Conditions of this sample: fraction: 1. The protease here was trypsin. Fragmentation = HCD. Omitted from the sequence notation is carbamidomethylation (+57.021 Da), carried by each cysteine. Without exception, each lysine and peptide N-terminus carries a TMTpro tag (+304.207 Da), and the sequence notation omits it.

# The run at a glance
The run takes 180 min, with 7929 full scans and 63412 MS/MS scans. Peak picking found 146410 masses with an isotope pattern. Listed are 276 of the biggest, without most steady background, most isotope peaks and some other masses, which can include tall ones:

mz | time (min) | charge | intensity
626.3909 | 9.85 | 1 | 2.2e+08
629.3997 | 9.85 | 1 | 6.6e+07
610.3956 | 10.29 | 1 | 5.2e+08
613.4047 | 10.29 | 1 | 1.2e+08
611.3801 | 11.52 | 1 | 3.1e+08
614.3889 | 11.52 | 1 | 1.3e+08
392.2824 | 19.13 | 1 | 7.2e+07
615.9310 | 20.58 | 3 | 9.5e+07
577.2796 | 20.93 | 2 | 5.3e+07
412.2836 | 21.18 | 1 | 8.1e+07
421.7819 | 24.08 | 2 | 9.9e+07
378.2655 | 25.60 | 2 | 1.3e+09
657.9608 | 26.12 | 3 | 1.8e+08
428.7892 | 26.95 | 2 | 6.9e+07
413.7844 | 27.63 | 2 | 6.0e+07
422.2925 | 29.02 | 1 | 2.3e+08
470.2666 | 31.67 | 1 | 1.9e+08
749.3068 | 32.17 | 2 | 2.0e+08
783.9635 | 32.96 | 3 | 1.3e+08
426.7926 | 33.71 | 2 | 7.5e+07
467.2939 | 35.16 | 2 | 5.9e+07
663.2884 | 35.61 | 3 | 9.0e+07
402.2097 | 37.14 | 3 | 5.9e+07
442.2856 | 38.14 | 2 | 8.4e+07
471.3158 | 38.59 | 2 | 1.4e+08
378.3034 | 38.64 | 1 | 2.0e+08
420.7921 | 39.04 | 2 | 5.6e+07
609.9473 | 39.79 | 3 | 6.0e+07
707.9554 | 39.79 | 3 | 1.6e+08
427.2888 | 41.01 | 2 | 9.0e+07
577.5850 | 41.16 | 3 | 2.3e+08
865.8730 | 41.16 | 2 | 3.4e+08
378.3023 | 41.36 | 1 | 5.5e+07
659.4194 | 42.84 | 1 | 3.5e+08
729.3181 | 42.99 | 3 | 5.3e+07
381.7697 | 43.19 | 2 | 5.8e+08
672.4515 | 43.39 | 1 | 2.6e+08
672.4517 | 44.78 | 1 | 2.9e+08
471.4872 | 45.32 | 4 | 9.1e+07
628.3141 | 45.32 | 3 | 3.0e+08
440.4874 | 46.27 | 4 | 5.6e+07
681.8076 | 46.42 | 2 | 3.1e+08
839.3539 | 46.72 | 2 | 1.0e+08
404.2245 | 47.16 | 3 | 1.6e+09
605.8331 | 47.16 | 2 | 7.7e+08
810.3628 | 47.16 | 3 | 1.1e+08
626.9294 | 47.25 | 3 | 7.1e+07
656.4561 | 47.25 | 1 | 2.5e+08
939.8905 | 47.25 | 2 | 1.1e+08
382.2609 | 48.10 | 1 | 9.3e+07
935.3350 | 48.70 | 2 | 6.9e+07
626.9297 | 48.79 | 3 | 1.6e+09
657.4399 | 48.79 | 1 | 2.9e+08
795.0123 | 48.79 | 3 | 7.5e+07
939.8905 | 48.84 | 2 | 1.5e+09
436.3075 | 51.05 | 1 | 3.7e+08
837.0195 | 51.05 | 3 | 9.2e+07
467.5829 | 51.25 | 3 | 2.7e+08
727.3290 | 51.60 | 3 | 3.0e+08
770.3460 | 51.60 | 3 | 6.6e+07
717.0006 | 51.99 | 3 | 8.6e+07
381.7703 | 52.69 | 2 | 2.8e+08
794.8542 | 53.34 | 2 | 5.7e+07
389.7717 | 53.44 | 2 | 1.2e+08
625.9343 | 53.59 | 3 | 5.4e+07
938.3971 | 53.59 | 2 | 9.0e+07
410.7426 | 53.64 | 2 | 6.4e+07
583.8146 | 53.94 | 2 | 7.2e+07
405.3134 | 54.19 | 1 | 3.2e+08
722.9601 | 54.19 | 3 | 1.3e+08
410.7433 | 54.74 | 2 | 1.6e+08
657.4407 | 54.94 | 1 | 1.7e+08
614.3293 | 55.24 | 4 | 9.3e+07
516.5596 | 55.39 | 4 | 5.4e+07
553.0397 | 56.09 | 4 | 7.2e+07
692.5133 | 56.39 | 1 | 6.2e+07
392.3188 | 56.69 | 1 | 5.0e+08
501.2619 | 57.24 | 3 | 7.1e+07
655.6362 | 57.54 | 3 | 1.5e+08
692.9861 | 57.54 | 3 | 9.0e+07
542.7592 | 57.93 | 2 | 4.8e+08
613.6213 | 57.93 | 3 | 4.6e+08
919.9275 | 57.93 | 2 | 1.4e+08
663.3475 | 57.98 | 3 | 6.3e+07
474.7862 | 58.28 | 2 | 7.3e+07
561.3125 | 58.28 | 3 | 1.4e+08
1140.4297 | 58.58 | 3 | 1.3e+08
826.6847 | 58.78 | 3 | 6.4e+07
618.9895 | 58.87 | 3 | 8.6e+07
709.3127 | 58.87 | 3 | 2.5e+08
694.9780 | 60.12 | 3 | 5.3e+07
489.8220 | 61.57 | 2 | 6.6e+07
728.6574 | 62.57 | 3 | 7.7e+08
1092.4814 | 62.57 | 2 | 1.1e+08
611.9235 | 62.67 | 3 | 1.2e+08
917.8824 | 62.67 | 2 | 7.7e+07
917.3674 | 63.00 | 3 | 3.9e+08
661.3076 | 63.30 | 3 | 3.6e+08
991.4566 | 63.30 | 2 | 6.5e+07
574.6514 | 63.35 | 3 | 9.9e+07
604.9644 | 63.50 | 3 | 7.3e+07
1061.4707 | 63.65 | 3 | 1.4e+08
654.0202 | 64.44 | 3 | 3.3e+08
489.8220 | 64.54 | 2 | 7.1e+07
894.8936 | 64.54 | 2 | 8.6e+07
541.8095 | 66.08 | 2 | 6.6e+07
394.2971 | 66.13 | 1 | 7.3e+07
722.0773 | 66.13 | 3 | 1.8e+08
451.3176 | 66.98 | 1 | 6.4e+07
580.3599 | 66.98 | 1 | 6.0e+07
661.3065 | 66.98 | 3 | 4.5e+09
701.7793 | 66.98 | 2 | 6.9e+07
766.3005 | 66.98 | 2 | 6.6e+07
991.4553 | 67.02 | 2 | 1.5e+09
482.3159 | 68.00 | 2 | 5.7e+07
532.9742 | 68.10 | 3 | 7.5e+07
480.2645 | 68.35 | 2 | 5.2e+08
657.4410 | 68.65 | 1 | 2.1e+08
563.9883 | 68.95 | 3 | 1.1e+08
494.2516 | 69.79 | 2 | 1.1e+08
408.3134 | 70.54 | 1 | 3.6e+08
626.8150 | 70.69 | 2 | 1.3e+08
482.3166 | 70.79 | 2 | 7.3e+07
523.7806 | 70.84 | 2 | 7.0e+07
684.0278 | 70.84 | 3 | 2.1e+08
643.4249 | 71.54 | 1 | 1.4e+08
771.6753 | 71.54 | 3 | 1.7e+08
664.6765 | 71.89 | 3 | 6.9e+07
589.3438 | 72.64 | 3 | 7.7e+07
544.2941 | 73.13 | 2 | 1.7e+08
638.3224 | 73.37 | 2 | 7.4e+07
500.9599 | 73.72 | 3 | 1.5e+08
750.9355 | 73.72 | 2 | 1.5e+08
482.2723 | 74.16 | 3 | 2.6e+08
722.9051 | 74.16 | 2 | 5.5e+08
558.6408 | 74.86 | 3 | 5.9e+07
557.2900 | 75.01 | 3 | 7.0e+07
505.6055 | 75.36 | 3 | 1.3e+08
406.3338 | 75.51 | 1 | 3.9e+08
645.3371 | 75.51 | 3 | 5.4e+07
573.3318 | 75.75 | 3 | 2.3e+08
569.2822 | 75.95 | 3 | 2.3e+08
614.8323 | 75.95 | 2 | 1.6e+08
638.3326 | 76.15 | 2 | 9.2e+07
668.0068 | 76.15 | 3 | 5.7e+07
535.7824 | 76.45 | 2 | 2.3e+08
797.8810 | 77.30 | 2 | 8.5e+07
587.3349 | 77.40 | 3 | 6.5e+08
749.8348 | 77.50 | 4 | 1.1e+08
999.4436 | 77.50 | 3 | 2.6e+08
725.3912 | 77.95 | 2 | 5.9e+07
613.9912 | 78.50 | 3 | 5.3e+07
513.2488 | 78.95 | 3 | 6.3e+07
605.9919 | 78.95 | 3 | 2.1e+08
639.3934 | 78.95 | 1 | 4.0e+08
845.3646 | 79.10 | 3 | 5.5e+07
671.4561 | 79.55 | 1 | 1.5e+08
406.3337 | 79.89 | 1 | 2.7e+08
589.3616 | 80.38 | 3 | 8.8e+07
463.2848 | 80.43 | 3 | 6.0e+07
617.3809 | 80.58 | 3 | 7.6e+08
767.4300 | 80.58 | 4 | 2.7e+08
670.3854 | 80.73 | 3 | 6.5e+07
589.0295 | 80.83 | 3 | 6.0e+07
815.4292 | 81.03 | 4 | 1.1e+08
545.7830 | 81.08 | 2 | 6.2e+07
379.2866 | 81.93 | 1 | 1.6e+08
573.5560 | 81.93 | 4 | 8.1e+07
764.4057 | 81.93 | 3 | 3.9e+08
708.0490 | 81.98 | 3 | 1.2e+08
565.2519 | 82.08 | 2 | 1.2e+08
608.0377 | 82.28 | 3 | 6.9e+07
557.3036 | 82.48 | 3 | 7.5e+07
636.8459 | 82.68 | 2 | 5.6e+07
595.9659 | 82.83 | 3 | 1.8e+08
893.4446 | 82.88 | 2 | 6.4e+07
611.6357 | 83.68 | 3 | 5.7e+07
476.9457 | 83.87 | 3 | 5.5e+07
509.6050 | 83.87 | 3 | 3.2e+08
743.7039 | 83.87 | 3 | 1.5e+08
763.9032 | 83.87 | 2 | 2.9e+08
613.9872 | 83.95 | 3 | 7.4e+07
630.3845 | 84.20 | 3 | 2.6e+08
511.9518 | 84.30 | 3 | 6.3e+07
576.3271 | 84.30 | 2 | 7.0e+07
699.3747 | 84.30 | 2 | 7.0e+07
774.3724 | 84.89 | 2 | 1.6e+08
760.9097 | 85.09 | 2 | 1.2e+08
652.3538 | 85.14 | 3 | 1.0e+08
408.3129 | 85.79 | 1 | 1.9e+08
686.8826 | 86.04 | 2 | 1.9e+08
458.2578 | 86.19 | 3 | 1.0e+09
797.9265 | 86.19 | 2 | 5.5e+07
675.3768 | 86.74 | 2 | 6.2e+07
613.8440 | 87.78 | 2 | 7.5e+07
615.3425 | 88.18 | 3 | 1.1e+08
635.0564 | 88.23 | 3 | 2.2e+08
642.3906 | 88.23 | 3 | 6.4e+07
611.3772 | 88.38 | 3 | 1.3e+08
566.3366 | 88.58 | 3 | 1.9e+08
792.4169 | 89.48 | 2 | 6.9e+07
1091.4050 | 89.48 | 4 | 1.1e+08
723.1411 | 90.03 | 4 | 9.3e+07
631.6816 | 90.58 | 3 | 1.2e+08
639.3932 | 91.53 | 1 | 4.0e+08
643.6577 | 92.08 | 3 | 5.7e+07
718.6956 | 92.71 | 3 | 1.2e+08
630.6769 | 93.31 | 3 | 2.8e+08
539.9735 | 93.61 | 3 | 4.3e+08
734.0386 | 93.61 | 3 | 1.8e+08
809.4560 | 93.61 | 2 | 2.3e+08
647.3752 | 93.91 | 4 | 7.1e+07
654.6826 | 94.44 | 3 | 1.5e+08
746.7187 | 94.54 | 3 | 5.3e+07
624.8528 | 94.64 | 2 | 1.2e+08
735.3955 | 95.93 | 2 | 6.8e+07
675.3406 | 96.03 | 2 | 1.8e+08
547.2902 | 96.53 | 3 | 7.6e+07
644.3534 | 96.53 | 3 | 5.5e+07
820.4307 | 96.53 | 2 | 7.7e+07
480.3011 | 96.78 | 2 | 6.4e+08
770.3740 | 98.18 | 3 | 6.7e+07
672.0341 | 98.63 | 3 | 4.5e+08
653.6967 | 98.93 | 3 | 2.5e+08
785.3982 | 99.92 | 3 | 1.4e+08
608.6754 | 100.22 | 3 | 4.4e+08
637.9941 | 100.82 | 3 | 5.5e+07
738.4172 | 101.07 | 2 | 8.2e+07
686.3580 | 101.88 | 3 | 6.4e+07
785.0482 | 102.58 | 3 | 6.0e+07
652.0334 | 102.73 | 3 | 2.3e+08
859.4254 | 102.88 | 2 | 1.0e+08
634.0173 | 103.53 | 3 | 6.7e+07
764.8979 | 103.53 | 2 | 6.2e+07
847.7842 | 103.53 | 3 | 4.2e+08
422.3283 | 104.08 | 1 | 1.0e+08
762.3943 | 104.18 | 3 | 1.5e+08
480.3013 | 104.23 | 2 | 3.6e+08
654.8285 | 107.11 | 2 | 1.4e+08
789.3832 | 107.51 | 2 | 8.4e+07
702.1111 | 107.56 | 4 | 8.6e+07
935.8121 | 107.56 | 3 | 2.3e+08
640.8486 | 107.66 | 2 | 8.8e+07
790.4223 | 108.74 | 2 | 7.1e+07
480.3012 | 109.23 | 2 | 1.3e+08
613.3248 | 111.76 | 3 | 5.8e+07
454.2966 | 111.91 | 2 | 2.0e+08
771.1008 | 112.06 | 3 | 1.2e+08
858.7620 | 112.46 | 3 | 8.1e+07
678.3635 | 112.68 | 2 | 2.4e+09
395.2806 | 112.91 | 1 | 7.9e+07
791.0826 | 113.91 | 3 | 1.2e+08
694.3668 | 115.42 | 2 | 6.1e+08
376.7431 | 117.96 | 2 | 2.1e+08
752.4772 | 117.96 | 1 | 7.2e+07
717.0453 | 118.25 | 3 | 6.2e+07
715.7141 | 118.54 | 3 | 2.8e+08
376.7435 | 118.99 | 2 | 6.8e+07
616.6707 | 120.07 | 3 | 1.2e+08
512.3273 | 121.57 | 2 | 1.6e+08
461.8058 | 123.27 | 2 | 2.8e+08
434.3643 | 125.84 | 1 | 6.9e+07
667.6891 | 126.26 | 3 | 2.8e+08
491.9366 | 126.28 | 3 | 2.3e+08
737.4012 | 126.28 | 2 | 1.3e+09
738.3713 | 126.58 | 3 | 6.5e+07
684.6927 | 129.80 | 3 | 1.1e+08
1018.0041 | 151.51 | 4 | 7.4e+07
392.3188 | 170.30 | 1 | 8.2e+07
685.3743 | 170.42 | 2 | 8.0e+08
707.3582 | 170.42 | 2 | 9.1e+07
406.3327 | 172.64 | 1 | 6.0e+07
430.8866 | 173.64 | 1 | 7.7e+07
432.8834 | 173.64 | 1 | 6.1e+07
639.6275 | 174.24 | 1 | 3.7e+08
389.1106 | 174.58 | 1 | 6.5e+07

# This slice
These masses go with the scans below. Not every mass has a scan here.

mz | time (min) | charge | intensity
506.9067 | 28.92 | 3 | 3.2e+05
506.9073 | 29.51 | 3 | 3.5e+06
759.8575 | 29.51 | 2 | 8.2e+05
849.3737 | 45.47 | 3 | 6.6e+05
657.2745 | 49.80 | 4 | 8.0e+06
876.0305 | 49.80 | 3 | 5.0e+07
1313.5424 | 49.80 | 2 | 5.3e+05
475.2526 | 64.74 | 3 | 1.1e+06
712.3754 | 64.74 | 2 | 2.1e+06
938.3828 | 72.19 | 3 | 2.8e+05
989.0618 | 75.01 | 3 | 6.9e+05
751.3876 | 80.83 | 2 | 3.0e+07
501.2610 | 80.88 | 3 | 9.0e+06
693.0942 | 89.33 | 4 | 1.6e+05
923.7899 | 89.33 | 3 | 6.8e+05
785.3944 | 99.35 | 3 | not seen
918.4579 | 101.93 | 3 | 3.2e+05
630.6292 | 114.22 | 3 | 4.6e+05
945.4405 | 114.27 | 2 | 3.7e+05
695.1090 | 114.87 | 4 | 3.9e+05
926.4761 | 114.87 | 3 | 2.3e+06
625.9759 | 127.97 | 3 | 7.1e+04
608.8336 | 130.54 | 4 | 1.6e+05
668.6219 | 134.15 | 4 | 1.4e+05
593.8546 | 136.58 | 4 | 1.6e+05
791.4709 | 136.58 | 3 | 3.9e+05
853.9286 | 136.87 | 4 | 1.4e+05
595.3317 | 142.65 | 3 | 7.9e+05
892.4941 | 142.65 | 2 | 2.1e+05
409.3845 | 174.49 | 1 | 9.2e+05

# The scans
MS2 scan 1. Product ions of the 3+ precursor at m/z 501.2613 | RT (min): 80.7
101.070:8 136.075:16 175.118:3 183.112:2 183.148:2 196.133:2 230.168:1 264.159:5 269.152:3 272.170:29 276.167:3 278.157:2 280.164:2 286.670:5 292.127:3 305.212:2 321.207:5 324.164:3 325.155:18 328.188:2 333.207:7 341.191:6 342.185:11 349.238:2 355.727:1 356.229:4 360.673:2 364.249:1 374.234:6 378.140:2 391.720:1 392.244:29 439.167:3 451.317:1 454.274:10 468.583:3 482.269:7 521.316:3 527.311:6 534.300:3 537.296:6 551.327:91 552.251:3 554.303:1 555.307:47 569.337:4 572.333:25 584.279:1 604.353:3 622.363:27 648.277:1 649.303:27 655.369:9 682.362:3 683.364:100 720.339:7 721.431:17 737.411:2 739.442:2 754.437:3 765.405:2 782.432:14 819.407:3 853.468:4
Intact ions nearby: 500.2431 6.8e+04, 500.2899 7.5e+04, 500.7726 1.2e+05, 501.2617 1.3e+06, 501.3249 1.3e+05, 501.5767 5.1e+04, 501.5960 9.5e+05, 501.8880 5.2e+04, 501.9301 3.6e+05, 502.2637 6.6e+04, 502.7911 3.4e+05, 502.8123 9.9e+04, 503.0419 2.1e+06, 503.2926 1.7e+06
Proposed peptide: SYQVAPLS[Phospho]PR
Probability: 0.99
Ions assigned:
mz,ion
101.070,Imm-Q
136.075,Imm-Y
175.118,y1+
272.170,y2+
276.167,y5-H3PO4++
292.127,int YQ
305.212,tag ion
325.155,y5++
341.191,y3-H3PO4+
360.673,y6++
364.249,a1+
378.140,int PLS[Phospho]
392.244,b1+
439.167,y3+
454.274,y4-H3PO4+
527.311,a2+
537.296,b2-H2O+
551.327,y5-H3PO4+
552.251,y4+
555.307,b2+
622.363,y6-H3PO4+
649.303,y5+
655.369,a3+
683.364,b3+
720.339,y6+
721.431,y7-H3PO4+
754.437,a4+
765.405,b4-NH3+
782.432,b4+
819.407,y7+
853.468,b5+

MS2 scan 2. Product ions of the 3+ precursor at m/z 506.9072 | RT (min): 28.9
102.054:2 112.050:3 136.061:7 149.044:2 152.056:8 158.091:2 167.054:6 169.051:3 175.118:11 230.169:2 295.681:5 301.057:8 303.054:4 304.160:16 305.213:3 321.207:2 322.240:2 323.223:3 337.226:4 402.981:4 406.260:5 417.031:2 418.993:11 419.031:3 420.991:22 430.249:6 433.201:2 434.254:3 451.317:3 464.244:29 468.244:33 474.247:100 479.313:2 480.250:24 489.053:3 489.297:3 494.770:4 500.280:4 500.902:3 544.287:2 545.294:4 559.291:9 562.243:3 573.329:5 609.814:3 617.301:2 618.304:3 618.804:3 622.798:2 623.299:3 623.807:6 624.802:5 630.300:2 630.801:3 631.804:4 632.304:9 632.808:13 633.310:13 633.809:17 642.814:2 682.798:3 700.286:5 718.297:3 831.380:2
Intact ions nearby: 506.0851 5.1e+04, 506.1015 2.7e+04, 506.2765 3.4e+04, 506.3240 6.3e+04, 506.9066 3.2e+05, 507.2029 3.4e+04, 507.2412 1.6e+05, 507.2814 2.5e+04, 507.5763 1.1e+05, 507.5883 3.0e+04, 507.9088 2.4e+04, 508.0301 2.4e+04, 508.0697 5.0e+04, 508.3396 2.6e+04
Proposed peptide: ERISS[Phospho]EEER
Probability: 0.65
Alternative assignments: ERIS[Phospho]SEEER (prob. 0.30)
Too few site-determining ions to place the modification firmly.
Ions assigned (best match):
mz,ion
102.054,Imm-E
158.091,y1-NH3+
175.118,y1+
295.681,b2++
304.160,y2+
305.213,tag ion
406.260,a1+
430.249,b5-H3PO4++
433.201,y3+
434.254,b1+
474.247,precursor-H3PO4+++
494.770,b6-H3PO4++
500.902,precursor-H2O+++
559.291,b7-H3PO4++
562.243,y4+
573.329,b2-NH3+
623.807,b8-H3PO4++
718.297,y6-H3PO4+
831.380,y7-H3PO4+

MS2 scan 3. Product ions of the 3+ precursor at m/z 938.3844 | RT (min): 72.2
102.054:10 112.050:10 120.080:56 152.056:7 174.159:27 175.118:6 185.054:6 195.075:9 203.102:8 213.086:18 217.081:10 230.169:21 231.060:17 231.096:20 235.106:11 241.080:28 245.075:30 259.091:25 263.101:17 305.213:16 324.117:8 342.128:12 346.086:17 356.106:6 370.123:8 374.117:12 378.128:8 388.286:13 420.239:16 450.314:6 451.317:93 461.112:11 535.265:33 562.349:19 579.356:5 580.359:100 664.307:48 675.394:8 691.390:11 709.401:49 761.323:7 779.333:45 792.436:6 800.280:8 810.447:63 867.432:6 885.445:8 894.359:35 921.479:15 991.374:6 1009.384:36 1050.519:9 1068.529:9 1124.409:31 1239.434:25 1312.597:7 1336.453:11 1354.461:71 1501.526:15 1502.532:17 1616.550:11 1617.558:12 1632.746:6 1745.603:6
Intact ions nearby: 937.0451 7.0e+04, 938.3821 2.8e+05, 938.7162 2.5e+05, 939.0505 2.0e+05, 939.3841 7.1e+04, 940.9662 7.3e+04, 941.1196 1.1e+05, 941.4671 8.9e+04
Proposed peptide: DDEDDDDDDFDEEETEEK
Probability: 0.99
Ions assigned:
mz,ion
102.054,Imm-E
120.080,Imm-F
203.102,int ET-CO
213.086,int ET-H2O
217.081,int DE-CO
231.060,int DD
231.096,int ET
235.106,int DF-CO
241.080,int EE-H2O
245.075,int DE
259.091,int EE
263.101,int DF
305.213,tag ion
346.086,int DDD
356.106,int DEE-H2O
374.117,int DEE
378.128,int DDF
420.239,b1+
451.317,y1+
461.112,int DDDD
535.265,b2+
562.349,y2-H2O+
580.359,y2+
664.307,b3+
691.390,y3-H2O+
709.401,y3+
761.323,b4-H2O+
779.333,b4+
792.436,y4-H2O+
810.447,y4+
894.359,b5+
921.479,y5-H2O+
991.374,b6-H2O+
1009.384,b6+
1050.519,y6-H2O+
1068.529,y6+
1124.409,b7+
1239.434,b8+
1312.597,y8+
1336.453,b9-H2O+
1354.461,b9+
1501.526,b10+
1502.532,b10+ isotope
1616.550,b11+
1617.558,b11+ isotope
1745.603,b12+

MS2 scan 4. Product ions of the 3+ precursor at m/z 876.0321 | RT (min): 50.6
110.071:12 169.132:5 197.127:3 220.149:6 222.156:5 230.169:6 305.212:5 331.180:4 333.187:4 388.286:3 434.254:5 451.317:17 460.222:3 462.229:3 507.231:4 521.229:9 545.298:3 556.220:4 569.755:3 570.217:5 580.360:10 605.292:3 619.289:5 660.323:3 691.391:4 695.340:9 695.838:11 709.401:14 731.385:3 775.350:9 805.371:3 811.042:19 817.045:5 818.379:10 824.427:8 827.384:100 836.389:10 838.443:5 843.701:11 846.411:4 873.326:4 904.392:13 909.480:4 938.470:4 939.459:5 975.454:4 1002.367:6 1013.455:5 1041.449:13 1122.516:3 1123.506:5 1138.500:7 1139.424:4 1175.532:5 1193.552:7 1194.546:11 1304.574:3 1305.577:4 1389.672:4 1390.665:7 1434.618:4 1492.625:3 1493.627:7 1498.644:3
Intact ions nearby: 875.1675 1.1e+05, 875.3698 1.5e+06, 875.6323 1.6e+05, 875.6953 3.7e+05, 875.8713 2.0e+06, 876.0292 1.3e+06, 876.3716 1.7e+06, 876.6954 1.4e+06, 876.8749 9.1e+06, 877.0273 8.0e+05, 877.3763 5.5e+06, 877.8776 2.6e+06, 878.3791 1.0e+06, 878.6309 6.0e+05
Proposed peptide: GNS[Phospho]DDEHPVAS[Phospho]DNDEEK
Probability: 0.95
Ions assigned:
mz,ion
110.071,Imm-H
305.212,tag ion
451.317,y1+
521.229,b7-H3PO4++
545.298,b3-H3PO4+
569.755,b8-H3PO4++
570.217,b7++
580.360,y2+
619.289,b9-H3PO4++
660.323,b4-H3PO4+
691.391,y3-H2O+
695.340,y10-H3PO4++
695.838,y10-H3PO4++ isotope
709.401,y3+
775.350,b5-H3PO4+
824.427,y4+
873.326,b5+
904.392,b6-H3PO4+
938.470,y5+
1002.367,b6+
1041.449,b7-H3PO4+
1122.516,y7-H3PO4+
1138.500,b8-H3PO4+
1139.424,b7+
1193.552,y8-H3PO4+
1389.672,y10-H3PO4+

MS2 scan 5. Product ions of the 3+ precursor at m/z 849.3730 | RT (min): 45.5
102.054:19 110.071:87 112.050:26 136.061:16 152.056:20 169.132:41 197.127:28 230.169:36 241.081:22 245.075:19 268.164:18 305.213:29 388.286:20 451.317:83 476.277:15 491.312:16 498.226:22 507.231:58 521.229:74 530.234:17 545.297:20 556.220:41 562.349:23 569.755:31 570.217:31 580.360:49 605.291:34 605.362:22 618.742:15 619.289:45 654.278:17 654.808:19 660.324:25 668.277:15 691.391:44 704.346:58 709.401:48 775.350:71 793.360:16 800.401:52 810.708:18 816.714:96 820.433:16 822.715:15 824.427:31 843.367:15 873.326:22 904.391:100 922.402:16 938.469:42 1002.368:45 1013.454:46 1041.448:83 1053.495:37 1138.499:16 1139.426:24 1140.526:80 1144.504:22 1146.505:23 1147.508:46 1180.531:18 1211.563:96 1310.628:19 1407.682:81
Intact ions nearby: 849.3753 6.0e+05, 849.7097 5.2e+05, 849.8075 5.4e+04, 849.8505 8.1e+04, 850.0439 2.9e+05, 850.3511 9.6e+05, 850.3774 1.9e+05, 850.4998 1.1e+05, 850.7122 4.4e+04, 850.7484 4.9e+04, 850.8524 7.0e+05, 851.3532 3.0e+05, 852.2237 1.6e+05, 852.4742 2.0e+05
Against scan 4, the neutral mass is about 79.98 Da lighter. Recurring here: scan 4's b6+, b7+, b7++, y1+, y2+, y3+, y4+ and y5+.
Proposed peptide: GNS[Phospho]DDEHPVASDNDEEK
Probability: 0.99
Ions assigned:
mz,ion
102.054,Imm-E
110.071,Imm-H
169.132,int PV-CO
197.127,int PV
245.075,int DE
268.164,int PVA
305.213,tag ion
451.317,y1+
476.277,b2+
521.229,b7-H3PO4++
545.297,b3-H3PO4+
562.349,y2-H2O+
569.755,b8-H3PO4++
570.217,b7++
580.360,y2+
618.742,b8++
619.289,b9-H3PO4++
654.808,b10-H3PO4++
660.324,b4-H3PO4+
668.277,b9++
691.391,y3-H2O+
704.346,y10++
709.401,y3+
775.350,b5-H3PO4+
816.714,precursor-H3PO4+++
824.427,y4+
843.367,precursor-H2O+++
873.326,b5+
904.391,b6-H3PO4+
938.469,y5+
1002.368,b6+
1041.448,b7-H3PO4+
1053.495,y6+
1138.499,b8-H3PO4+
1139.426,b7+
1140.526,y7+
1211.563,y8+
1310.628,y9+
1407.682,y10+

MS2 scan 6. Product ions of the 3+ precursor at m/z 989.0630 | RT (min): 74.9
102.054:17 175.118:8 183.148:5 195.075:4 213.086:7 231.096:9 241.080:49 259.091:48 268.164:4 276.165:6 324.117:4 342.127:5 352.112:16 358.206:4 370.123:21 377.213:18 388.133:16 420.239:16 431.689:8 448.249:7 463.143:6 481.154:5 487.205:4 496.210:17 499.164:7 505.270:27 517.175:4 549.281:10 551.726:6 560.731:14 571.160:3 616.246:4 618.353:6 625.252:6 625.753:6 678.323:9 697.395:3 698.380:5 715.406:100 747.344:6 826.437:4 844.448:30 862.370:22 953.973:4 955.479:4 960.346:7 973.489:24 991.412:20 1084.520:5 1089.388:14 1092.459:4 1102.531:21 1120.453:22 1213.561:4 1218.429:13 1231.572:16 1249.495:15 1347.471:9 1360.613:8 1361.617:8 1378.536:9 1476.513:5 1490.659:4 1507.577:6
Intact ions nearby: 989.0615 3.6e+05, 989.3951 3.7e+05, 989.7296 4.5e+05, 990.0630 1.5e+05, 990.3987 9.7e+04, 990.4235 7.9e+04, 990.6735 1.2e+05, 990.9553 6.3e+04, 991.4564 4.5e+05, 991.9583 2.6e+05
Proposed peptide: DEES[Phospho]DEEEEEEEEEEPLGATTR
Probability: 0.99
Ions assigned:
mz,ion
102.054,Imm-E
175.118,y1+
231.096,int EE-CO
241.080,int EE-H2O
259.091,int EE
268.164,int PLG
276.165,y2+
358.206,y7++
370.123,int EEE-H2O
377.213,y3+
388.133,int EEE
420.239,b1+
448.249,y4+
505.270,y5+
517.175,int EEEE
549.281,b2+
618.353,y6+
678.323,b3+
697.395,y7-H2O+
698.380,y7-NH3+
715.406,y7+
747.344,b4-H3PO4+
826.437,y8-H2O+
844.448,y8+
862.370,b5-H3PO4+
955.479,y9-H2O+
960.346,b5+
973.489,y9+
991.412,b6-H3PO4+
1084.520,y10-H2O+
1089.388,b6+
1102.531,y10+
1120.453,b7-H3PO4+
1213.561,y11-H2O+
1218.429,b7+
1231.572,y11+
1249.495,b8-H3PO4+
1347.471,b8+
1360.613,y12+
1361.617,y12+ isotope
1378.536,b9-H3PO4+
1476.513,b9+
1507.577,b10-H3PO4+

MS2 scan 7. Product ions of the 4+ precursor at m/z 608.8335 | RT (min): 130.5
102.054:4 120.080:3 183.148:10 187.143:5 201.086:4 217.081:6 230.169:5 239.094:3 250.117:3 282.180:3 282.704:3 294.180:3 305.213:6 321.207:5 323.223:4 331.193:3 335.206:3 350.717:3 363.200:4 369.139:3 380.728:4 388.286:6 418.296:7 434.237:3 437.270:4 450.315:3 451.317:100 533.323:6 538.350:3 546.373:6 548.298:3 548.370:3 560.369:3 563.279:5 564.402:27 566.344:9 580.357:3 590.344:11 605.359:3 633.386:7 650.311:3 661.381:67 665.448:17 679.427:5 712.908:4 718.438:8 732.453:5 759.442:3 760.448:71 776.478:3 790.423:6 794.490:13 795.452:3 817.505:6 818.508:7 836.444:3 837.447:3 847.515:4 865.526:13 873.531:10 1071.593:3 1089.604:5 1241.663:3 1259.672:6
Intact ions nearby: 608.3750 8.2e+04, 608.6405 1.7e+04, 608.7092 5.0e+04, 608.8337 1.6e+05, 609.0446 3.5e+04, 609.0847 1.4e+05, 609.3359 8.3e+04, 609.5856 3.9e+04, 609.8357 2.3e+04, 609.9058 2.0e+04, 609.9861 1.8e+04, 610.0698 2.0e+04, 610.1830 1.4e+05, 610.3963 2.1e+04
Proposed peptide: IDGAVISEST[Phospho]PIAETIK
Probability: 0.75
Alternative assignments: IDGAVISES[Phospho]TPIAETIK (prob. 0.20)
Too few site-determining ions to place the modification firmly.
Ions assigned (best match):
mz,ion
102.054,Imm-E
201.086,int AE
217.081,int SE
282.180,int PIA
282.704,y2++
305.213,tag ion
418.296,b1+
451.317,y1+
533.323,b2+
564.402,y2+
590.344,b3+
633.386,a4+
661.381,b4+
665.448,y3+
732.453,a5+
760.448,b5+
776.478,y4-H2O+
794.490,y4+
847.515,y5-H2O+
865.526,y5+
873.531,b6+
1071.593,b8-H2O+
1089.604,b8+
1259.672,b10-H3PO4+

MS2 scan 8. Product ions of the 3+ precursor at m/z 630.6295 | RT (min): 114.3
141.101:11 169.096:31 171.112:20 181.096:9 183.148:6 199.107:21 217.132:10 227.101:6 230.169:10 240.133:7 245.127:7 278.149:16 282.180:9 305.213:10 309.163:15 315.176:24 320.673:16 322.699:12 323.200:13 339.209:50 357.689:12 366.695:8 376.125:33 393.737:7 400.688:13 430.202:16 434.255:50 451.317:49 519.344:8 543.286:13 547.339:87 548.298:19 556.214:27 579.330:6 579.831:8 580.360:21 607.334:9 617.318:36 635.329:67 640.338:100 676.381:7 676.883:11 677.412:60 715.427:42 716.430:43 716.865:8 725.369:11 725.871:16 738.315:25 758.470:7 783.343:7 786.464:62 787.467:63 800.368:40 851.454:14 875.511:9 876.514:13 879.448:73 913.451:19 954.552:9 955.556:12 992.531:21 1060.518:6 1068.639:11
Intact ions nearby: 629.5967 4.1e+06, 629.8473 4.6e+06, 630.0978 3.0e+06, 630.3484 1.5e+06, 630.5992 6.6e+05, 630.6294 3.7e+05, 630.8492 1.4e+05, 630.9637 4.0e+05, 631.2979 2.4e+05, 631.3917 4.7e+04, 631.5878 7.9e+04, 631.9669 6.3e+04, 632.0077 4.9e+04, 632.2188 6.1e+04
Proposed peptide: ENSPFLCPLDAS[Phospho]R
Probability: 0.95
Ions assigned:
mz,ion
305.213,tag ion
315.176,y3-H3PO4+
320.673,y6-H3PO4++
400.688,y7-H3PO4++
430.202,y4-H3PO4+
434.255,b1+
543.286,y5-H3PO4+
548.298,b2+
607.334,a3+
617.318,b3-H2O+
635.329,b3+
640.338,y6-H3PO4+
738.315,y6+
800.368,y7-H3PO4+
851.454,a5+
879.448,b5+
913.451,y8-H3PO4+
992.531,b6+
1060.518,y9-H3PO4+

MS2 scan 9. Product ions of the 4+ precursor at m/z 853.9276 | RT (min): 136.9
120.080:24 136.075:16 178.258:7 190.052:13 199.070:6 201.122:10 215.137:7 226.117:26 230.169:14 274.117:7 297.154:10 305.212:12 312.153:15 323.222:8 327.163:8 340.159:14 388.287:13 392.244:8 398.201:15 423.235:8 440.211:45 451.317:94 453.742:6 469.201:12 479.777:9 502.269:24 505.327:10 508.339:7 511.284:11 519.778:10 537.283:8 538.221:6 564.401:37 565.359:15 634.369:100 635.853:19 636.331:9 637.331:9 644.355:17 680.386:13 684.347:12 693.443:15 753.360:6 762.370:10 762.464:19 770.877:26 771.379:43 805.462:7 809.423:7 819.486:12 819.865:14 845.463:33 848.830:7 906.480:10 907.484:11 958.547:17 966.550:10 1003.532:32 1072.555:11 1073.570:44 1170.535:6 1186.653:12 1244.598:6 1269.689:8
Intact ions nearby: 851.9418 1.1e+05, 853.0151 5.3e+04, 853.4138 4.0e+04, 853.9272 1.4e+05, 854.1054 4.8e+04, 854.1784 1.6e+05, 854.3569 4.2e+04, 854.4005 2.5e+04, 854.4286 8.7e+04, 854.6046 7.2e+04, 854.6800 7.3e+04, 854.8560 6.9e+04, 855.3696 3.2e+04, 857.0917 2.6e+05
Proposed peptide: SIEPGGIDITLSSSLPQAGDS[Phospho]PPEDNK
Probability: 0.98
Ions assigned:
mz,ion
201.122,int LS
215.137,int IT
226.117,int PQ
297.154,int PQA
305.212,tag ion
392.244,b1+
440.211,int PGGID
451.317,y1+
453.742,y5++
469.201,int PQAGD
502.269,y6++
505.327,b2+
565.359,y2+
634.369,b3+
680.386,y3+
770.877,y12-H3PO4++
771.379,y12-H3PO4++ isotope
809.423,y4+
819.865,y12++
845.463,b6+
906.480,y5+
907.484,y5+ isotope
958.547,b7+
1003.532,y6+
1072.555,y7-H3PO4+
1073.570,b8+
1170.535,y7+
1186.653,b9+
1244.598,y9-H3PO4+
1269.689,b10-H2O+

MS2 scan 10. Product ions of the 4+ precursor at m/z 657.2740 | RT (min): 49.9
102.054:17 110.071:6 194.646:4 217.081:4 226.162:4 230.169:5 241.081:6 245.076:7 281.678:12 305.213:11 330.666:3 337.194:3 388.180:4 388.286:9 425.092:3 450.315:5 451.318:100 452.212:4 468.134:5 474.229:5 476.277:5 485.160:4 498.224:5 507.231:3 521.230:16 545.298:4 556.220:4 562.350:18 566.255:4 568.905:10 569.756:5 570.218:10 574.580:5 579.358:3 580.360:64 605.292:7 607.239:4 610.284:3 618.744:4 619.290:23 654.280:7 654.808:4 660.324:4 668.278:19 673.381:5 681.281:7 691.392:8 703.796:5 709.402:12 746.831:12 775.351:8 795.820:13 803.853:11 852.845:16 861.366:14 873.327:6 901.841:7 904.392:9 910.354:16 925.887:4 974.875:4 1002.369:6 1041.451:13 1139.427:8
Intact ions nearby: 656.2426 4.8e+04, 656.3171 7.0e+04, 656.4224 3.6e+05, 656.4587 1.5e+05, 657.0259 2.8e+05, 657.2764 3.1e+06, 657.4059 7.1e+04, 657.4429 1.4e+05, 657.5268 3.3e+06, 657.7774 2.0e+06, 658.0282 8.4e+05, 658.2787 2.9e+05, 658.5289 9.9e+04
Same neutral mass as scan 4, at another charge. Shared peaks include that scan's b5+, b6+, b7+, b7++, y1+, y2+ and y3+.
Proposed peptide: GNS[Phospho]DDEHPVAS[Phospho]DNDEEK
Probability: 0.98
Ions assigned:
mz,ion
102.054,Imm-E
110.071,Imm-H
217.081,int DE-CO
226.162,y1++
245.076,int DE
281.678,y2-H2O++
305.213,tag ion
451.318,y1+
476.277,b2+
521.230,b7-H3PO4++
545.298,b3-H3PO4+
562.350,y2-H2O+
569.756,b8-H3PO4++
570.218,b7++
580.360,y2+
618.744,b8++
619.290,b9-H3PO4++
654.808,b10-H3PO4++
660.324,b4-H3PO4+
668.278,b9++
691.392,y3-H2O+
703.796,b10++
709.402,y3+
775.351,b5-H3PO4+
795.820,b12-H3PO4++
803.853,y11-H2O++
852.845,b13-H3PO4++
873.327,b5+
904.392,b6-H3PO4+
910.354,b14-H3PO4++
925.887,y13-H2O++
974.875,b15-H3PO4++
1002.369,b6+
1041.451,b7-H3PO4+
1139.427,b7+

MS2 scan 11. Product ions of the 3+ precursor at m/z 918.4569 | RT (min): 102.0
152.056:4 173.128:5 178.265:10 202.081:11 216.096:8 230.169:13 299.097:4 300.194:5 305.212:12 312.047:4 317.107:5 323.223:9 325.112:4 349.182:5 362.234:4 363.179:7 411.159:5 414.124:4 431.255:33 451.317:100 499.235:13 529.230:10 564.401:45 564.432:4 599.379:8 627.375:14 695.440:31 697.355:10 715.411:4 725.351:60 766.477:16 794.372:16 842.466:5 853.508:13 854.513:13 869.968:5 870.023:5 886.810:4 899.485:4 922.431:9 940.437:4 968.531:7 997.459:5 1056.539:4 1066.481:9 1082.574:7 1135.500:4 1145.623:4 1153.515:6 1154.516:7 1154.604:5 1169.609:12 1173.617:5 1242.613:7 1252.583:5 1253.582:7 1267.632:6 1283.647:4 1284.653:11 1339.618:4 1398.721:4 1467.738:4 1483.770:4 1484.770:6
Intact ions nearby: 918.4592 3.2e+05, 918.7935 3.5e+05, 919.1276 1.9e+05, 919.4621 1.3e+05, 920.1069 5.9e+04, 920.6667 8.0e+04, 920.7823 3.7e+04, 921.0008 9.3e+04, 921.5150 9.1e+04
Proposed peptide: GS[Phospho]PVSQGSSVSLNSNDSAMLK
Probability: 0.99
Ions assigned:
mz,ion
202.081,int NS
216.096,int SQ
299.097,int SND-H2O
305.212,tag ion
317.107,int SND
362.234,b1+
431.255,b2-H3PO4+
451.317,y1+
529.230,b2+
564.401,y2+
627.375,b4-H3PO4+
695.440,y3+
697.355,a4+
725.351,b4+
766.477,y4+
794.372,b5-H2O+
842.466,b6-H3PO4+
853.508,y5+
854.513,y5+ isotope
899.485,b7-H3PO4+
922.431,b6-H2O+
940.437,b6+
968.531,y6+
997.459,b7+
1066.481,b8-H2O+
1082.574,y7+
1153.515,b9-H2O+
1154.516,b9-H2O+ isotope
1169.609,y8+
1252.583,b10-H2O+
1253.582,b10-H2O+ isotope
1283.647,y9+
1339.618,b11-H2O+
1483.770,y11+
1484.770,y11+ isotope

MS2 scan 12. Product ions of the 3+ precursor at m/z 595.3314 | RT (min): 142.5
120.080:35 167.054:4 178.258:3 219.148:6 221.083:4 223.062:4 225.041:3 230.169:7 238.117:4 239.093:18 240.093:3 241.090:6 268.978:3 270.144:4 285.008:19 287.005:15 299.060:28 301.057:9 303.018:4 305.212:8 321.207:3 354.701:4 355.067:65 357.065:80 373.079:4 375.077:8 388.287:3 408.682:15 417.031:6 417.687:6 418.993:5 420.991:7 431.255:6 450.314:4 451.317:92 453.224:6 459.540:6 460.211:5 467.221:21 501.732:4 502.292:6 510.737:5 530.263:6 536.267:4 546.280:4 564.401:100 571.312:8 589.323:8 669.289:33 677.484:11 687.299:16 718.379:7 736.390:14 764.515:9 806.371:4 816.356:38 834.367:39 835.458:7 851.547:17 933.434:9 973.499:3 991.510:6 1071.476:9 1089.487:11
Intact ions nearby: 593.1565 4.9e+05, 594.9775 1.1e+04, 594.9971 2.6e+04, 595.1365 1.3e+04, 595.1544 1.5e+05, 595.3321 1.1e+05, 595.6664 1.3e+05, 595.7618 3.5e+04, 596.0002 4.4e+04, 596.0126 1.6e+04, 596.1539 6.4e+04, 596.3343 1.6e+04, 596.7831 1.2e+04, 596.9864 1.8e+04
Proposed peptide: GS[Phospho]ASFVSSLLK
Probability: 0.95
Ions assigned:
mz,ion
120.080,Imm-F
305.212,tag ion
431.255,b2-H3PO4+
451.317,y1+
502.292,b3-H3PO4+
564.401,y2+
589.323,precursor-H2O+++
669.289,b4-H2O+
677.484,y3+
687.299,b4+
736.390,b5-H3PO4+
764.515,y4+
806.371,a5+
816.356,b5-H2O+
834.367,b5+
835.458,b6-H3PO4+
851.547,y5+
933.434,b6+
1089.487,b8-H2O+

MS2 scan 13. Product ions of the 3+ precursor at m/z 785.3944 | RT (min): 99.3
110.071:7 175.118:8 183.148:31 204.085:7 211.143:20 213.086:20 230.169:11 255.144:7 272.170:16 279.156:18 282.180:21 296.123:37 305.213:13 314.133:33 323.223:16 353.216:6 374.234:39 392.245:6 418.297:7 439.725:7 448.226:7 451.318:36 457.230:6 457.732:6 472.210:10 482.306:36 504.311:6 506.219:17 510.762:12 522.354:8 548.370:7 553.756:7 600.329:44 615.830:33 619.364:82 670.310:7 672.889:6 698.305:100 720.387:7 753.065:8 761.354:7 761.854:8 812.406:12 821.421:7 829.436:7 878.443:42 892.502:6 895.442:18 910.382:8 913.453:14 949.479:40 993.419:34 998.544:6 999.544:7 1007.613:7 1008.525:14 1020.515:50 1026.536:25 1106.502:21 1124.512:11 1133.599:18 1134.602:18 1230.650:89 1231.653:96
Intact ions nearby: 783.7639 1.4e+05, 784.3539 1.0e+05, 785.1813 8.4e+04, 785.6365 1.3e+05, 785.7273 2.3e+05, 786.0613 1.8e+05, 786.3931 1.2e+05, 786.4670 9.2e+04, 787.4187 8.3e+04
Proposed peptide: S[Phospho]PEPDTLPLAAGSDHPLPR
Probability: 0.98
Ions assigned:
mz,ion
110.071,Imm-H
175.118,y1+
183.148,int LP-CO
211.143,int LP
213.086,int PD
255.144,y2-NH3+
272.170,y2+
282.180,int PLA
296.123,int PDT-H2O
305.213,tag ion
314.133,int PDT
353.216,int PLAA
439.725,y8++
472.210,b1+
482.306,y4+
510.762,y10++
600.329,b3-H3PO4+
615.830,y12++
619.364,y5+
670.310,a3+
698.305,b3+
812.406,b5-H3PO4+
821.421,y7+
878.443,y8+
910.382,b5+
913.453,b6-H3PO4+
949.479,y9+
993.419,b6-H2O+
1020.515,y10+
1026.536,b7-H3PO4+
1106.502,b7-H2O+
1124.512,b7+
1133.599,y11+
1134.602,y11+ isotope
1230.650,y12+
1231.653,y12+ isotope

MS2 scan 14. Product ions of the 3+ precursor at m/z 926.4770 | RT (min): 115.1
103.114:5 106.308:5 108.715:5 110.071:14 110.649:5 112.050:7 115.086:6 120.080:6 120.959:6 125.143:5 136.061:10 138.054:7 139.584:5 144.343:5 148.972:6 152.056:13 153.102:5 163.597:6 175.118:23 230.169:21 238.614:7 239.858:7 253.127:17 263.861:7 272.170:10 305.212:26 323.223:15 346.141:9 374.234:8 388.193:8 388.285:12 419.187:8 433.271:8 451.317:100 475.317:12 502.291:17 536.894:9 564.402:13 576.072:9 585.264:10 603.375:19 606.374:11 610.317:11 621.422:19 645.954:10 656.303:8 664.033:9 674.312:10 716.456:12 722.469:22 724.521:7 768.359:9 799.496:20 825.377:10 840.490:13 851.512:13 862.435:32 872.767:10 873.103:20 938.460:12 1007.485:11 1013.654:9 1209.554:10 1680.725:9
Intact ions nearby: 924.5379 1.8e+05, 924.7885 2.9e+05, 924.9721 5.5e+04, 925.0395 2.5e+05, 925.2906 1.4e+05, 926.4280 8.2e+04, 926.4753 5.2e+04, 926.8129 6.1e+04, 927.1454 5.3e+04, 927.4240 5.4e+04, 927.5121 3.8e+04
Proposed peptide: QS[Phospho]PAGISLGSDISGNSAETGLK
Probability: 0.90
Ions assigned:
mz,ion
305.212,tag ion
433.271,b1+
451.317,y1+
502.291,b2-H3PO4+
564.402,y2+
621.422,y3+
722.469,y4+
768.359,b4+
825.377,b5+
840.490,b6-H3PO4+
851.512,y5+
938.460,b6+
1007.485,b7-H2O+

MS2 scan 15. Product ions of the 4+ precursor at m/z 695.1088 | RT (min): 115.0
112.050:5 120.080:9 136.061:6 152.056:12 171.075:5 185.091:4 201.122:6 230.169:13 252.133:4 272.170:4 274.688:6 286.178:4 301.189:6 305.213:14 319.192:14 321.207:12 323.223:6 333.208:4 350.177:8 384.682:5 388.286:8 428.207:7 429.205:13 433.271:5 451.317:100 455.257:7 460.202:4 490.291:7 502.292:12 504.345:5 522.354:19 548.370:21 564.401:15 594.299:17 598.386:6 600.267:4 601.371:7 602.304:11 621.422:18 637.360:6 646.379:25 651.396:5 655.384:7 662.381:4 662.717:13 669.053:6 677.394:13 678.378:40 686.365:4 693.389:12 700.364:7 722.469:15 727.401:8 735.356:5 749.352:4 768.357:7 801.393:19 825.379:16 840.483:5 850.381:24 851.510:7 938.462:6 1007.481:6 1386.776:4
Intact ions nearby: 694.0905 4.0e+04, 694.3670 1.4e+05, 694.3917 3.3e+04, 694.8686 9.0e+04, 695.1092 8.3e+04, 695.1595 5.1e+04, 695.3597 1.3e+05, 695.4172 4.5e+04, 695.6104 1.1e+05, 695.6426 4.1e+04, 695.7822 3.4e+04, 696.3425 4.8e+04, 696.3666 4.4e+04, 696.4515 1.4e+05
The same neutral mass as scan 14, at another charge and at about the same time. The peaks in common include scan 14's b4+, b5+, b6+, y1+, y2+, y3+, y4+ and y5+.
Proposed peptide: QS[Phospho]PAGISLGSDISGNSAETGLK
Probability: 0.90
Ions assigned:
mz,ion
305.213,tag ion
433.271,b1+
451.317,y1+
502.292,b2-H3PO4+
564.401,y2+
600.267,b2+
621.422,y3+
722.469,y4+
727.401,b5-H3PO4+
768.357,b4+
825.379,b5+
840.483,b6-H3PO4+
851.510,y5+
938.462,b6+
1007.481,b7-H2O+

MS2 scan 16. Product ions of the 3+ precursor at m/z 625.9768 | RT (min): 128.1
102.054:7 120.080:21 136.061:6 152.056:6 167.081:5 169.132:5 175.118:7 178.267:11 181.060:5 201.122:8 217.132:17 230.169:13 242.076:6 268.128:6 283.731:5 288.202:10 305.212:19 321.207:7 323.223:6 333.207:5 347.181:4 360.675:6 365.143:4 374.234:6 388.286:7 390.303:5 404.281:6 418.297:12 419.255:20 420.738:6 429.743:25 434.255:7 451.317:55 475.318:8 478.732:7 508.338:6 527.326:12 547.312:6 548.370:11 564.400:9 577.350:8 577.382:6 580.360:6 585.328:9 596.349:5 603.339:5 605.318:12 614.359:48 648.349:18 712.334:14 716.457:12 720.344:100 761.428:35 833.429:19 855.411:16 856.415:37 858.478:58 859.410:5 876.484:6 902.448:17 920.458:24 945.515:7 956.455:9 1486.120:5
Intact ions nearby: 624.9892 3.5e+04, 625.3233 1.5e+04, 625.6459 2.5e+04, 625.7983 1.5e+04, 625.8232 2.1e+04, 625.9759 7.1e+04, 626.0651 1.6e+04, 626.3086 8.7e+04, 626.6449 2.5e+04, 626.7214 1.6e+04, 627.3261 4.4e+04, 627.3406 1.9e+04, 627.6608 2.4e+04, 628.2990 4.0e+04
Proposed peptide: ENGDLSPFSGIS[Phospho]LR
Probability: 0.95
Ions assigned:
mz,ion
102.054,Imm-E
120.080,Imm-F
175.118,y1+
201.122,int LS
288.202,y2+
305.212,tag ion
429.743,y8-H3PO4++
434.255,b1+
478.732,y8++
527.326,y5-H3PO4+
605.318,b3+
614.359,y6-H3PO4+
712.334,y6+
720.344,b4+
761.428,y7-H3PO4+
833.429,b5+
858.478,y8-H3PO4+
859.410,y7+
902.448,b6-H2O+
920.458,b6+
945.515,y9-H3PO4+
956.455,y8+

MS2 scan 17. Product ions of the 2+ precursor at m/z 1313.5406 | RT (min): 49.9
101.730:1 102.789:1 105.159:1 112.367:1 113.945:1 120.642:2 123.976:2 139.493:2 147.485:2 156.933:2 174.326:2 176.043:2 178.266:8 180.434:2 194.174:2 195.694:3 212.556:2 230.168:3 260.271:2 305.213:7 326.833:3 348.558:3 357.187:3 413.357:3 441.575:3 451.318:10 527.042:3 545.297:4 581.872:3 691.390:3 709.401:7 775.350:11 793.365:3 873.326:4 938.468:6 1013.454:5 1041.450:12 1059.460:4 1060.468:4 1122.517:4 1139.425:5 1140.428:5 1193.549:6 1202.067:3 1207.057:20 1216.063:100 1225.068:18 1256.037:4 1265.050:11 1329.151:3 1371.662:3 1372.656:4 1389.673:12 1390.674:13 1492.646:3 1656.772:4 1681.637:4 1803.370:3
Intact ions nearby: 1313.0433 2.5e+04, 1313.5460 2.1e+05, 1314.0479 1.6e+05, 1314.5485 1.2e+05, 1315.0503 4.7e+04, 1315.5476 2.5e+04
The same neutral mass as scan 10, in a different charge state and at about the same time. Recurring here: that scan's b5+, b7+, y1+ and y3+.
Proposed peptide: GNS[Phospho]DDEHPVAS[Phospho]DNDEEK
Probability: 0.95
Ions assigned:
mz,ion
305.213,tag ion
451.318,y1+
545.297,b3-H3PO4+
691.390,y3-H2O+
709.401,y3+
775.350,b5-H3PO4+
873.326,b5+
938.468,y5+
1041.450,b7-H3PO4+
1122.517,y7-H3PO4+
1139.425,b7+
1140.428,b7+ isotope
1193.549,y8-H3PO4+
1389.673,y10-H3PO4+
1390.674,y10-H3PO4+ isotope

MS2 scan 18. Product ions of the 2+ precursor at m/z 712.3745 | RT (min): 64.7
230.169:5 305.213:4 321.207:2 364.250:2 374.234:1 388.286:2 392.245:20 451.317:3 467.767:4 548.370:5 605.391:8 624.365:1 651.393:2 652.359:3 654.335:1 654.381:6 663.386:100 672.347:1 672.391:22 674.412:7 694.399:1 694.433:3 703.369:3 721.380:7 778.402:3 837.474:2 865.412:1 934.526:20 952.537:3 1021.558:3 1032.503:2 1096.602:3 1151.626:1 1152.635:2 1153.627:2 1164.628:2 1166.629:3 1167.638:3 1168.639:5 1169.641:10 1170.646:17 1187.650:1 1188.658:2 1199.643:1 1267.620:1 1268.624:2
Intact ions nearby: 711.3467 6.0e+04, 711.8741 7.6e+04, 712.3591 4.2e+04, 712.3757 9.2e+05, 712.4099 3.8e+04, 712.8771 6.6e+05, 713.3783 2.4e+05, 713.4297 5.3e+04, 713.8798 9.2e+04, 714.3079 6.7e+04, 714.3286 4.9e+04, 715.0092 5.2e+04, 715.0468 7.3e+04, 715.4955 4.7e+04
Proposed peptide: SPYS[Phospho]GPK
Probability: 0.99
Ions assigned:
mz,ion
305.213,tag ion
364.250,a1+
392.245,b1+
451.317,y1+
467.767,y6-H3PO4++
548.370,y2+
605.391,y3+
624.365,a3+
652.359,b3+
663.386,precursor-H3PO4++
674.412,y4-H3PO4+
703.369,precursor-H2O++
721.380,b4-H3PO4+
778.402,b5-H3PO4+
837.474,y5-H3PO4+
934.526,y6-H3PO4+
1032.503,y6+

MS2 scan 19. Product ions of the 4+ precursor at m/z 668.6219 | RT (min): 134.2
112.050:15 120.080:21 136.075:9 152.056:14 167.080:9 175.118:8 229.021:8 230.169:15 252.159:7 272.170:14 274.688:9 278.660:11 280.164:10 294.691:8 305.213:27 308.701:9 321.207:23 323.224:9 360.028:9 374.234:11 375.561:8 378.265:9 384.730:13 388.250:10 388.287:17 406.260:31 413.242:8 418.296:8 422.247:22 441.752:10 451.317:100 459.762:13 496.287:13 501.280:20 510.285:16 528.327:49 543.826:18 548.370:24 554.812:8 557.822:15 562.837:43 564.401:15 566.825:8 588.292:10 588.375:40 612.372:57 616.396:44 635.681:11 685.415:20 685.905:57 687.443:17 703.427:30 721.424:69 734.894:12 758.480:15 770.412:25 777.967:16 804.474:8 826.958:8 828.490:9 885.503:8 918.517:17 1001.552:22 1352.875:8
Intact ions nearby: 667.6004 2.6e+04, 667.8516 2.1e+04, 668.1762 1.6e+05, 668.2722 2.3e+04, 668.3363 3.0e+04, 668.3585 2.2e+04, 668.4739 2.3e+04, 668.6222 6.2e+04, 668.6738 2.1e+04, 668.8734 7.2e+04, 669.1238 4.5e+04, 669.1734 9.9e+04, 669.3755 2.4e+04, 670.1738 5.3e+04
Proposed peptide: TPLSTGGTLAFVS[Phospho]PSLAVHK
Probability: 0.98
Ions assigned:
mz,ion
120.080,Imm-F
294.691,y2++
305.213,tag ion
378.265,a1+
406.260,b1+
451.317,y1+
528.327,y7++
562.837,y8-H3PO4++
588.375,y2+
612.372,y9-H3PO4++
616.396,b3+
685.415,b4-H2O+
685.905,y10-H3PO4++
687.443,y3+
703.427,b4+
721.424,y11-H3PO4++
734.894,y10++
758.480,y4+
770.412,y11++
777.967,y12-H3PO4++
804.474,b5+
826.958,y12++
828.490,y13-H3PO4++
885.503,y15-H3PO4++
918.517,b7+
1001.552,b8-H2O+

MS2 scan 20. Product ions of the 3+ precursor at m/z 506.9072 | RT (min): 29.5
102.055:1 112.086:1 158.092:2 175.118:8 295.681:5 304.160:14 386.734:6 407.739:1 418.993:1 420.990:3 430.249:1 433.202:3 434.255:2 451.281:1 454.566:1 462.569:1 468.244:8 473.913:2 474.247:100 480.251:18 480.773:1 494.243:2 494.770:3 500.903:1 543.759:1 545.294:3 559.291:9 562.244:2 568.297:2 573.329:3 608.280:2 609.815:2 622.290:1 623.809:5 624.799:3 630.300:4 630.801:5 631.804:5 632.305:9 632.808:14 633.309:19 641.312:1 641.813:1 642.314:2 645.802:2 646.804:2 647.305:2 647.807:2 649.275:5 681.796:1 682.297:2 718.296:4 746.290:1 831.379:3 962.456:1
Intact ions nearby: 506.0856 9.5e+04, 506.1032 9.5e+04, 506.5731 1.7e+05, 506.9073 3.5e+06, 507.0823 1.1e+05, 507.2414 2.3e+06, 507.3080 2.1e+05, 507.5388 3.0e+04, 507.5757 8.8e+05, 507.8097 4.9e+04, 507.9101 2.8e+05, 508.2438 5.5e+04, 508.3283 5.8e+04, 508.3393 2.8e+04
Proposed peptide: ERIS[Phospho]SEEER
Probability: 0.98
Ions assigned:
mz,ion
102.055,Imm-E
112.086,Imm-R-NH3
158.092,y1-NH3+
175.118,y1+
295.681,b2++
304.160,y2+
386.734,b4-H3PO4++
430.249,b5-H3PO4++
433.202,y3+
434.255,b1+
474.247,precursor-H3PO4+++
494.243,y8-H3PO4++
494.770,b6-H3PO4++
500.903,precursor-H2O+++
543.759,b6++
559.291,b7-H3PO4++
562.244,y4+
573.329,b2-NH3+
608.280,b7++
623.809,b8-H3PO4++
649.275,y5+
718.296,y6-H3PO4+
831.379,y7-H3PO4+

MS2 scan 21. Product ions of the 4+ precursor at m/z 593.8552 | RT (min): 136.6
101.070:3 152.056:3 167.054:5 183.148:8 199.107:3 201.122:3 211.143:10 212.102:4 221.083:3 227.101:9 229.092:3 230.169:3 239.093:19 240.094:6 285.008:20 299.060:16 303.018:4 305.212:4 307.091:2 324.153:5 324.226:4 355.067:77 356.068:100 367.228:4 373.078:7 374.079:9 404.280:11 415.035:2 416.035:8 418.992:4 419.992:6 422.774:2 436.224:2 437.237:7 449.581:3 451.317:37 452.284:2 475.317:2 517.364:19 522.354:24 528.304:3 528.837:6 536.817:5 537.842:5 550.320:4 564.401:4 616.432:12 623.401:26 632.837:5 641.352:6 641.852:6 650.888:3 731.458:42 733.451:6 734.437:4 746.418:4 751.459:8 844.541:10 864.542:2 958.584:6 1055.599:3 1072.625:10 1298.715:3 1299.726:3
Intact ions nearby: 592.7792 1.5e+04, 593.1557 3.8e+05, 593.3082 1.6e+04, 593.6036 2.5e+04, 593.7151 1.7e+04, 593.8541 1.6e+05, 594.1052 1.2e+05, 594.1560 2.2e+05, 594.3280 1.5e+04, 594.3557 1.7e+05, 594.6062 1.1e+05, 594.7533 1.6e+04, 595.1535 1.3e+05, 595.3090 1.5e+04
Proposed peptide: VLVDINNPEPLIQTAK
Probability: 0.99
Ions assigned:
mz,ion
101.070,Imm-Q
305.212,tag ion
324.153,int PEP
324.226,int PLI
367.228,y4-H2O++
404.280,b1+
437.237,int PEPL
451.317,y1+
452.284,int PLIQ
517.364,b2+
522.354,y2+
528.837,y7-H2O++
537.842,y7++
550.320,int PEPLI
616.432,b3+
623.401,y3+
650.888,y9++
731.458,b4+
733.451,y4-H2O+
734.437,y4-NH3+
751.459,y4+
844.541,b5+
864.542,y5+
958.584,b6+
1055.599,b7-NH3+
1072.625,b7+
1298.715,b9+
1299.726,b9+ isotope

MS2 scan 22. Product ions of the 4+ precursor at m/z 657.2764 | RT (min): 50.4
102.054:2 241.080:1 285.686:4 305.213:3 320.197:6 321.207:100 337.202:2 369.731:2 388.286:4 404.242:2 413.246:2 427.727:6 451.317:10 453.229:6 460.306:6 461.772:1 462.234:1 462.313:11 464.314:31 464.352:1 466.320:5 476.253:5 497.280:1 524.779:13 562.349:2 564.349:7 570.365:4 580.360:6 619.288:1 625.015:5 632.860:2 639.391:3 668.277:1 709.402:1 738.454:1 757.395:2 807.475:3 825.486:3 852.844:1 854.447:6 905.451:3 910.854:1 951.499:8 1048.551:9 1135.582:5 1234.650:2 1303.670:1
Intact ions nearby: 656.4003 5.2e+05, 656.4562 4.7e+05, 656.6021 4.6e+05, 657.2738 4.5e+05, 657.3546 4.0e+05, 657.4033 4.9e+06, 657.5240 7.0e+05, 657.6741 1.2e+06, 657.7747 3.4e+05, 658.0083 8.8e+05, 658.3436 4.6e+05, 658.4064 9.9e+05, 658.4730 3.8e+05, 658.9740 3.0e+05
Same neutral mass as scan 4, in a different charge state and at about the same time. Shared peaks include that scan's y1+, y2+ and y3+.
Proposed peptide: GNS[Phospho]DDEHPVAS[Phospho]DNDEEK
Probability: 0.55
Ions assigned:
mz,ion
102.054,Imm-E
305.213,tag ion
451.317,y1+
562.349,y2-H2O+
580.360,y2+
619.288,b9-H3PO4++
668.277,b9++
709.402,y3+
852.844,b13-H3PO4++

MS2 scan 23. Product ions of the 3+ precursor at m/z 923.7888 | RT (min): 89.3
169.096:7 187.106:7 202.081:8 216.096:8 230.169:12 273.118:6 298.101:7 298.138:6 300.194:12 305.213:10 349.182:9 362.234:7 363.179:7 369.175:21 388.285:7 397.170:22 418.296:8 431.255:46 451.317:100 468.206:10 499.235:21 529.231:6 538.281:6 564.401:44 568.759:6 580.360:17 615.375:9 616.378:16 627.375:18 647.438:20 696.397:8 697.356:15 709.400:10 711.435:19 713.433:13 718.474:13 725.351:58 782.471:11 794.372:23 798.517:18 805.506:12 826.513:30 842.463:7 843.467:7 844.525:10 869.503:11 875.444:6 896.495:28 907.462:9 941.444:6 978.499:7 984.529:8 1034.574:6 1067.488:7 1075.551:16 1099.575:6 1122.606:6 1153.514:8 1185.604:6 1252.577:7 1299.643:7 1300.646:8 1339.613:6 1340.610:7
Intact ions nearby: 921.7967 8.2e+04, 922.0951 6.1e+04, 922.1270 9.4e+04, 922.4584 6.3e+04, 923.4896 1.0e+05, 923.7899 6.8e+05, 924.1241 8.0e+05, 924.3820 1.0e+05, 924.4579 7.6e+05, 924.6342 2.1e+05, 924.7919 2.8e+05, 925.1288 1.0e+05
Compared with scan 11, this peptide measures about 16.00 Da heavier. Recurring here: scan 11's b1+, b2+, b4+, y1+ and y2+. Shifted by that mass: scan 11's y3+ to 711.435, y4+ to 782.471, y5+ to 869.503, y6+ to 984.529, y8+ to 1185.604.
Proposed peptide: GS[Phospho]PVSQGSSVSLNSNDSAM[Oxidation]LK
Probability: 0.99
Ions assigned:
mz,ion
169.096,int VS-H2O
187.106,int VS
202.081,int NS
216.096,int SQ
273.118,int SQG
305.213,tag ion
362.234,b1+
431.255,b2-H3PO4+
451.317,y1+
529.231,b2+
564.401,y2+
627.375,b4-H3PO4+
647.438,y3-CH4SO+
697.356,a4+
711.435,y3+
718.474,y4-CH4SO+
725.351,b4+
782.471,y4+
794.372,b5-H2O+
805.506,y5-CH4SO+
842.463,b6-H3PO4+
843.467,b6-H3PO4+ isotope
869.503,y5+
984.529,y6+
1034.574,y7-CH4SO+
1153.514,b9-H2O+
1185.604,y8+
1252.577,b10-H2O+
1299.643,y9+
1300.646,y9+ isotope
1339.613,b11-H2O+
1340.610,b11-H2O+ isotope

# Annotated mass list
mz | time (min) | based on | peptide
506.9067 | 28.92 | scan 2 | ERISS[Phospho]EEER (site uncertain)
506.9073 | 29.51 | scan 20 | ERIS[Phospho]SEEER
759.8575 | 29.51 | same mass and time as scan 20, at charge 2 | ERIS[Phospho]SEEER
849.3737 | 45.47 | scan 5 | GNS[Phospho]DDEHPVASDNDEEK
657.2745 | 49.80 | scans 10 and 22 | GNS[Phospho]DDEHPVAS[Phospho]DNDEEK
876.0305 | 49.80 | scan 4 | GNS[Phospho]DDEHPVAS[Phospho]DNDEEK
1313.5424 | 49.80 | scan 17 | GNS[Phospho]DDEHPVAS[Phospho]DNDEEK
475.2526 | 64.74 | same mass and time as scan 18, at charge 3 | SPYS[Phospho]GPK
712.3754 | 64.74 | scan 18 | SPYS[Phospho]GPK
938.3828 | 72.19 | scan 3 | DDEDDDDDDFDEEETEEK
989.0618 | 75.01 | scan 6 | DEES[Phospho]DEEEEEEEEEEPLGATTR
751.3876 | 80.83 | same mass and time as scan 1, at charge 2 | SYQVAPLS[Phospho]PR
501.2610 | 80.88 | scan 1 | SYQVAPLS[Phospho]PR
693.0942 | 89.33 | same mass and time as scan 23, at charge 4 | GS[Phospho]PVSQGSSVSLNSNDSAM[Oxidation]LK
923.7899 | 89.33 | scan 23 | GS[Phospho]PVSQGSSVSLNSNDSAM[Oxidation]LK
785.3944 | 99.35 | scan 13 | S[Phospho]PEPDTLPLAAGSDHPLPR
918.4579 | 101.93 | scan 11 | GS[Phospho]PVSQGSSVSLNSNDSAMLK
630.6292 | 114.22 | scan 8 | ENSPFLCPLDAS[Phospho]R
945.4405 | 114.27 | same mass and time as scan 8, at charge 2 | ENSPFLCPLDAS[Phospho]R
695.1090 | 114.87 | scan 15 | QS[Phospho]PAGISLGSDISGNSAETGLK
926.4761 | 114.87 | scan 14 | QS[Phospho]PAGISLGSDISGNSAETGLK
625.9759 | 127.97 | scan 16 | ENGDLSPFSGIS[Phospho]LR
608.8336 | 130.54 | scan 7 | IDGAVISEST[Phospho]PIAETIK (site uncertain)
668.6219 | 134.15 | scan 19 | TPLSTGGTLAFVS[Phospho]PSLAVHK
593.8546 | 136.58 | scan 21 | VLVDINNPEPLIQTAK
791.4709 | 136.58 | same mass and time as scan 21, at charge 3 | VLVDINNPEPLIQTAK
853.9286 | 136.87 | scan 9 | SIEPGGIDITLSSSLPQAGDS[Phospho]PPEDNK
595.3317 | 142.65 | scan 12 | GS[Phospho]ASFVSSLLK
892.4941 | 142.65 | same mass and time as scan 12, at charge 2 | GS[Phospho]ASFVSSLLK
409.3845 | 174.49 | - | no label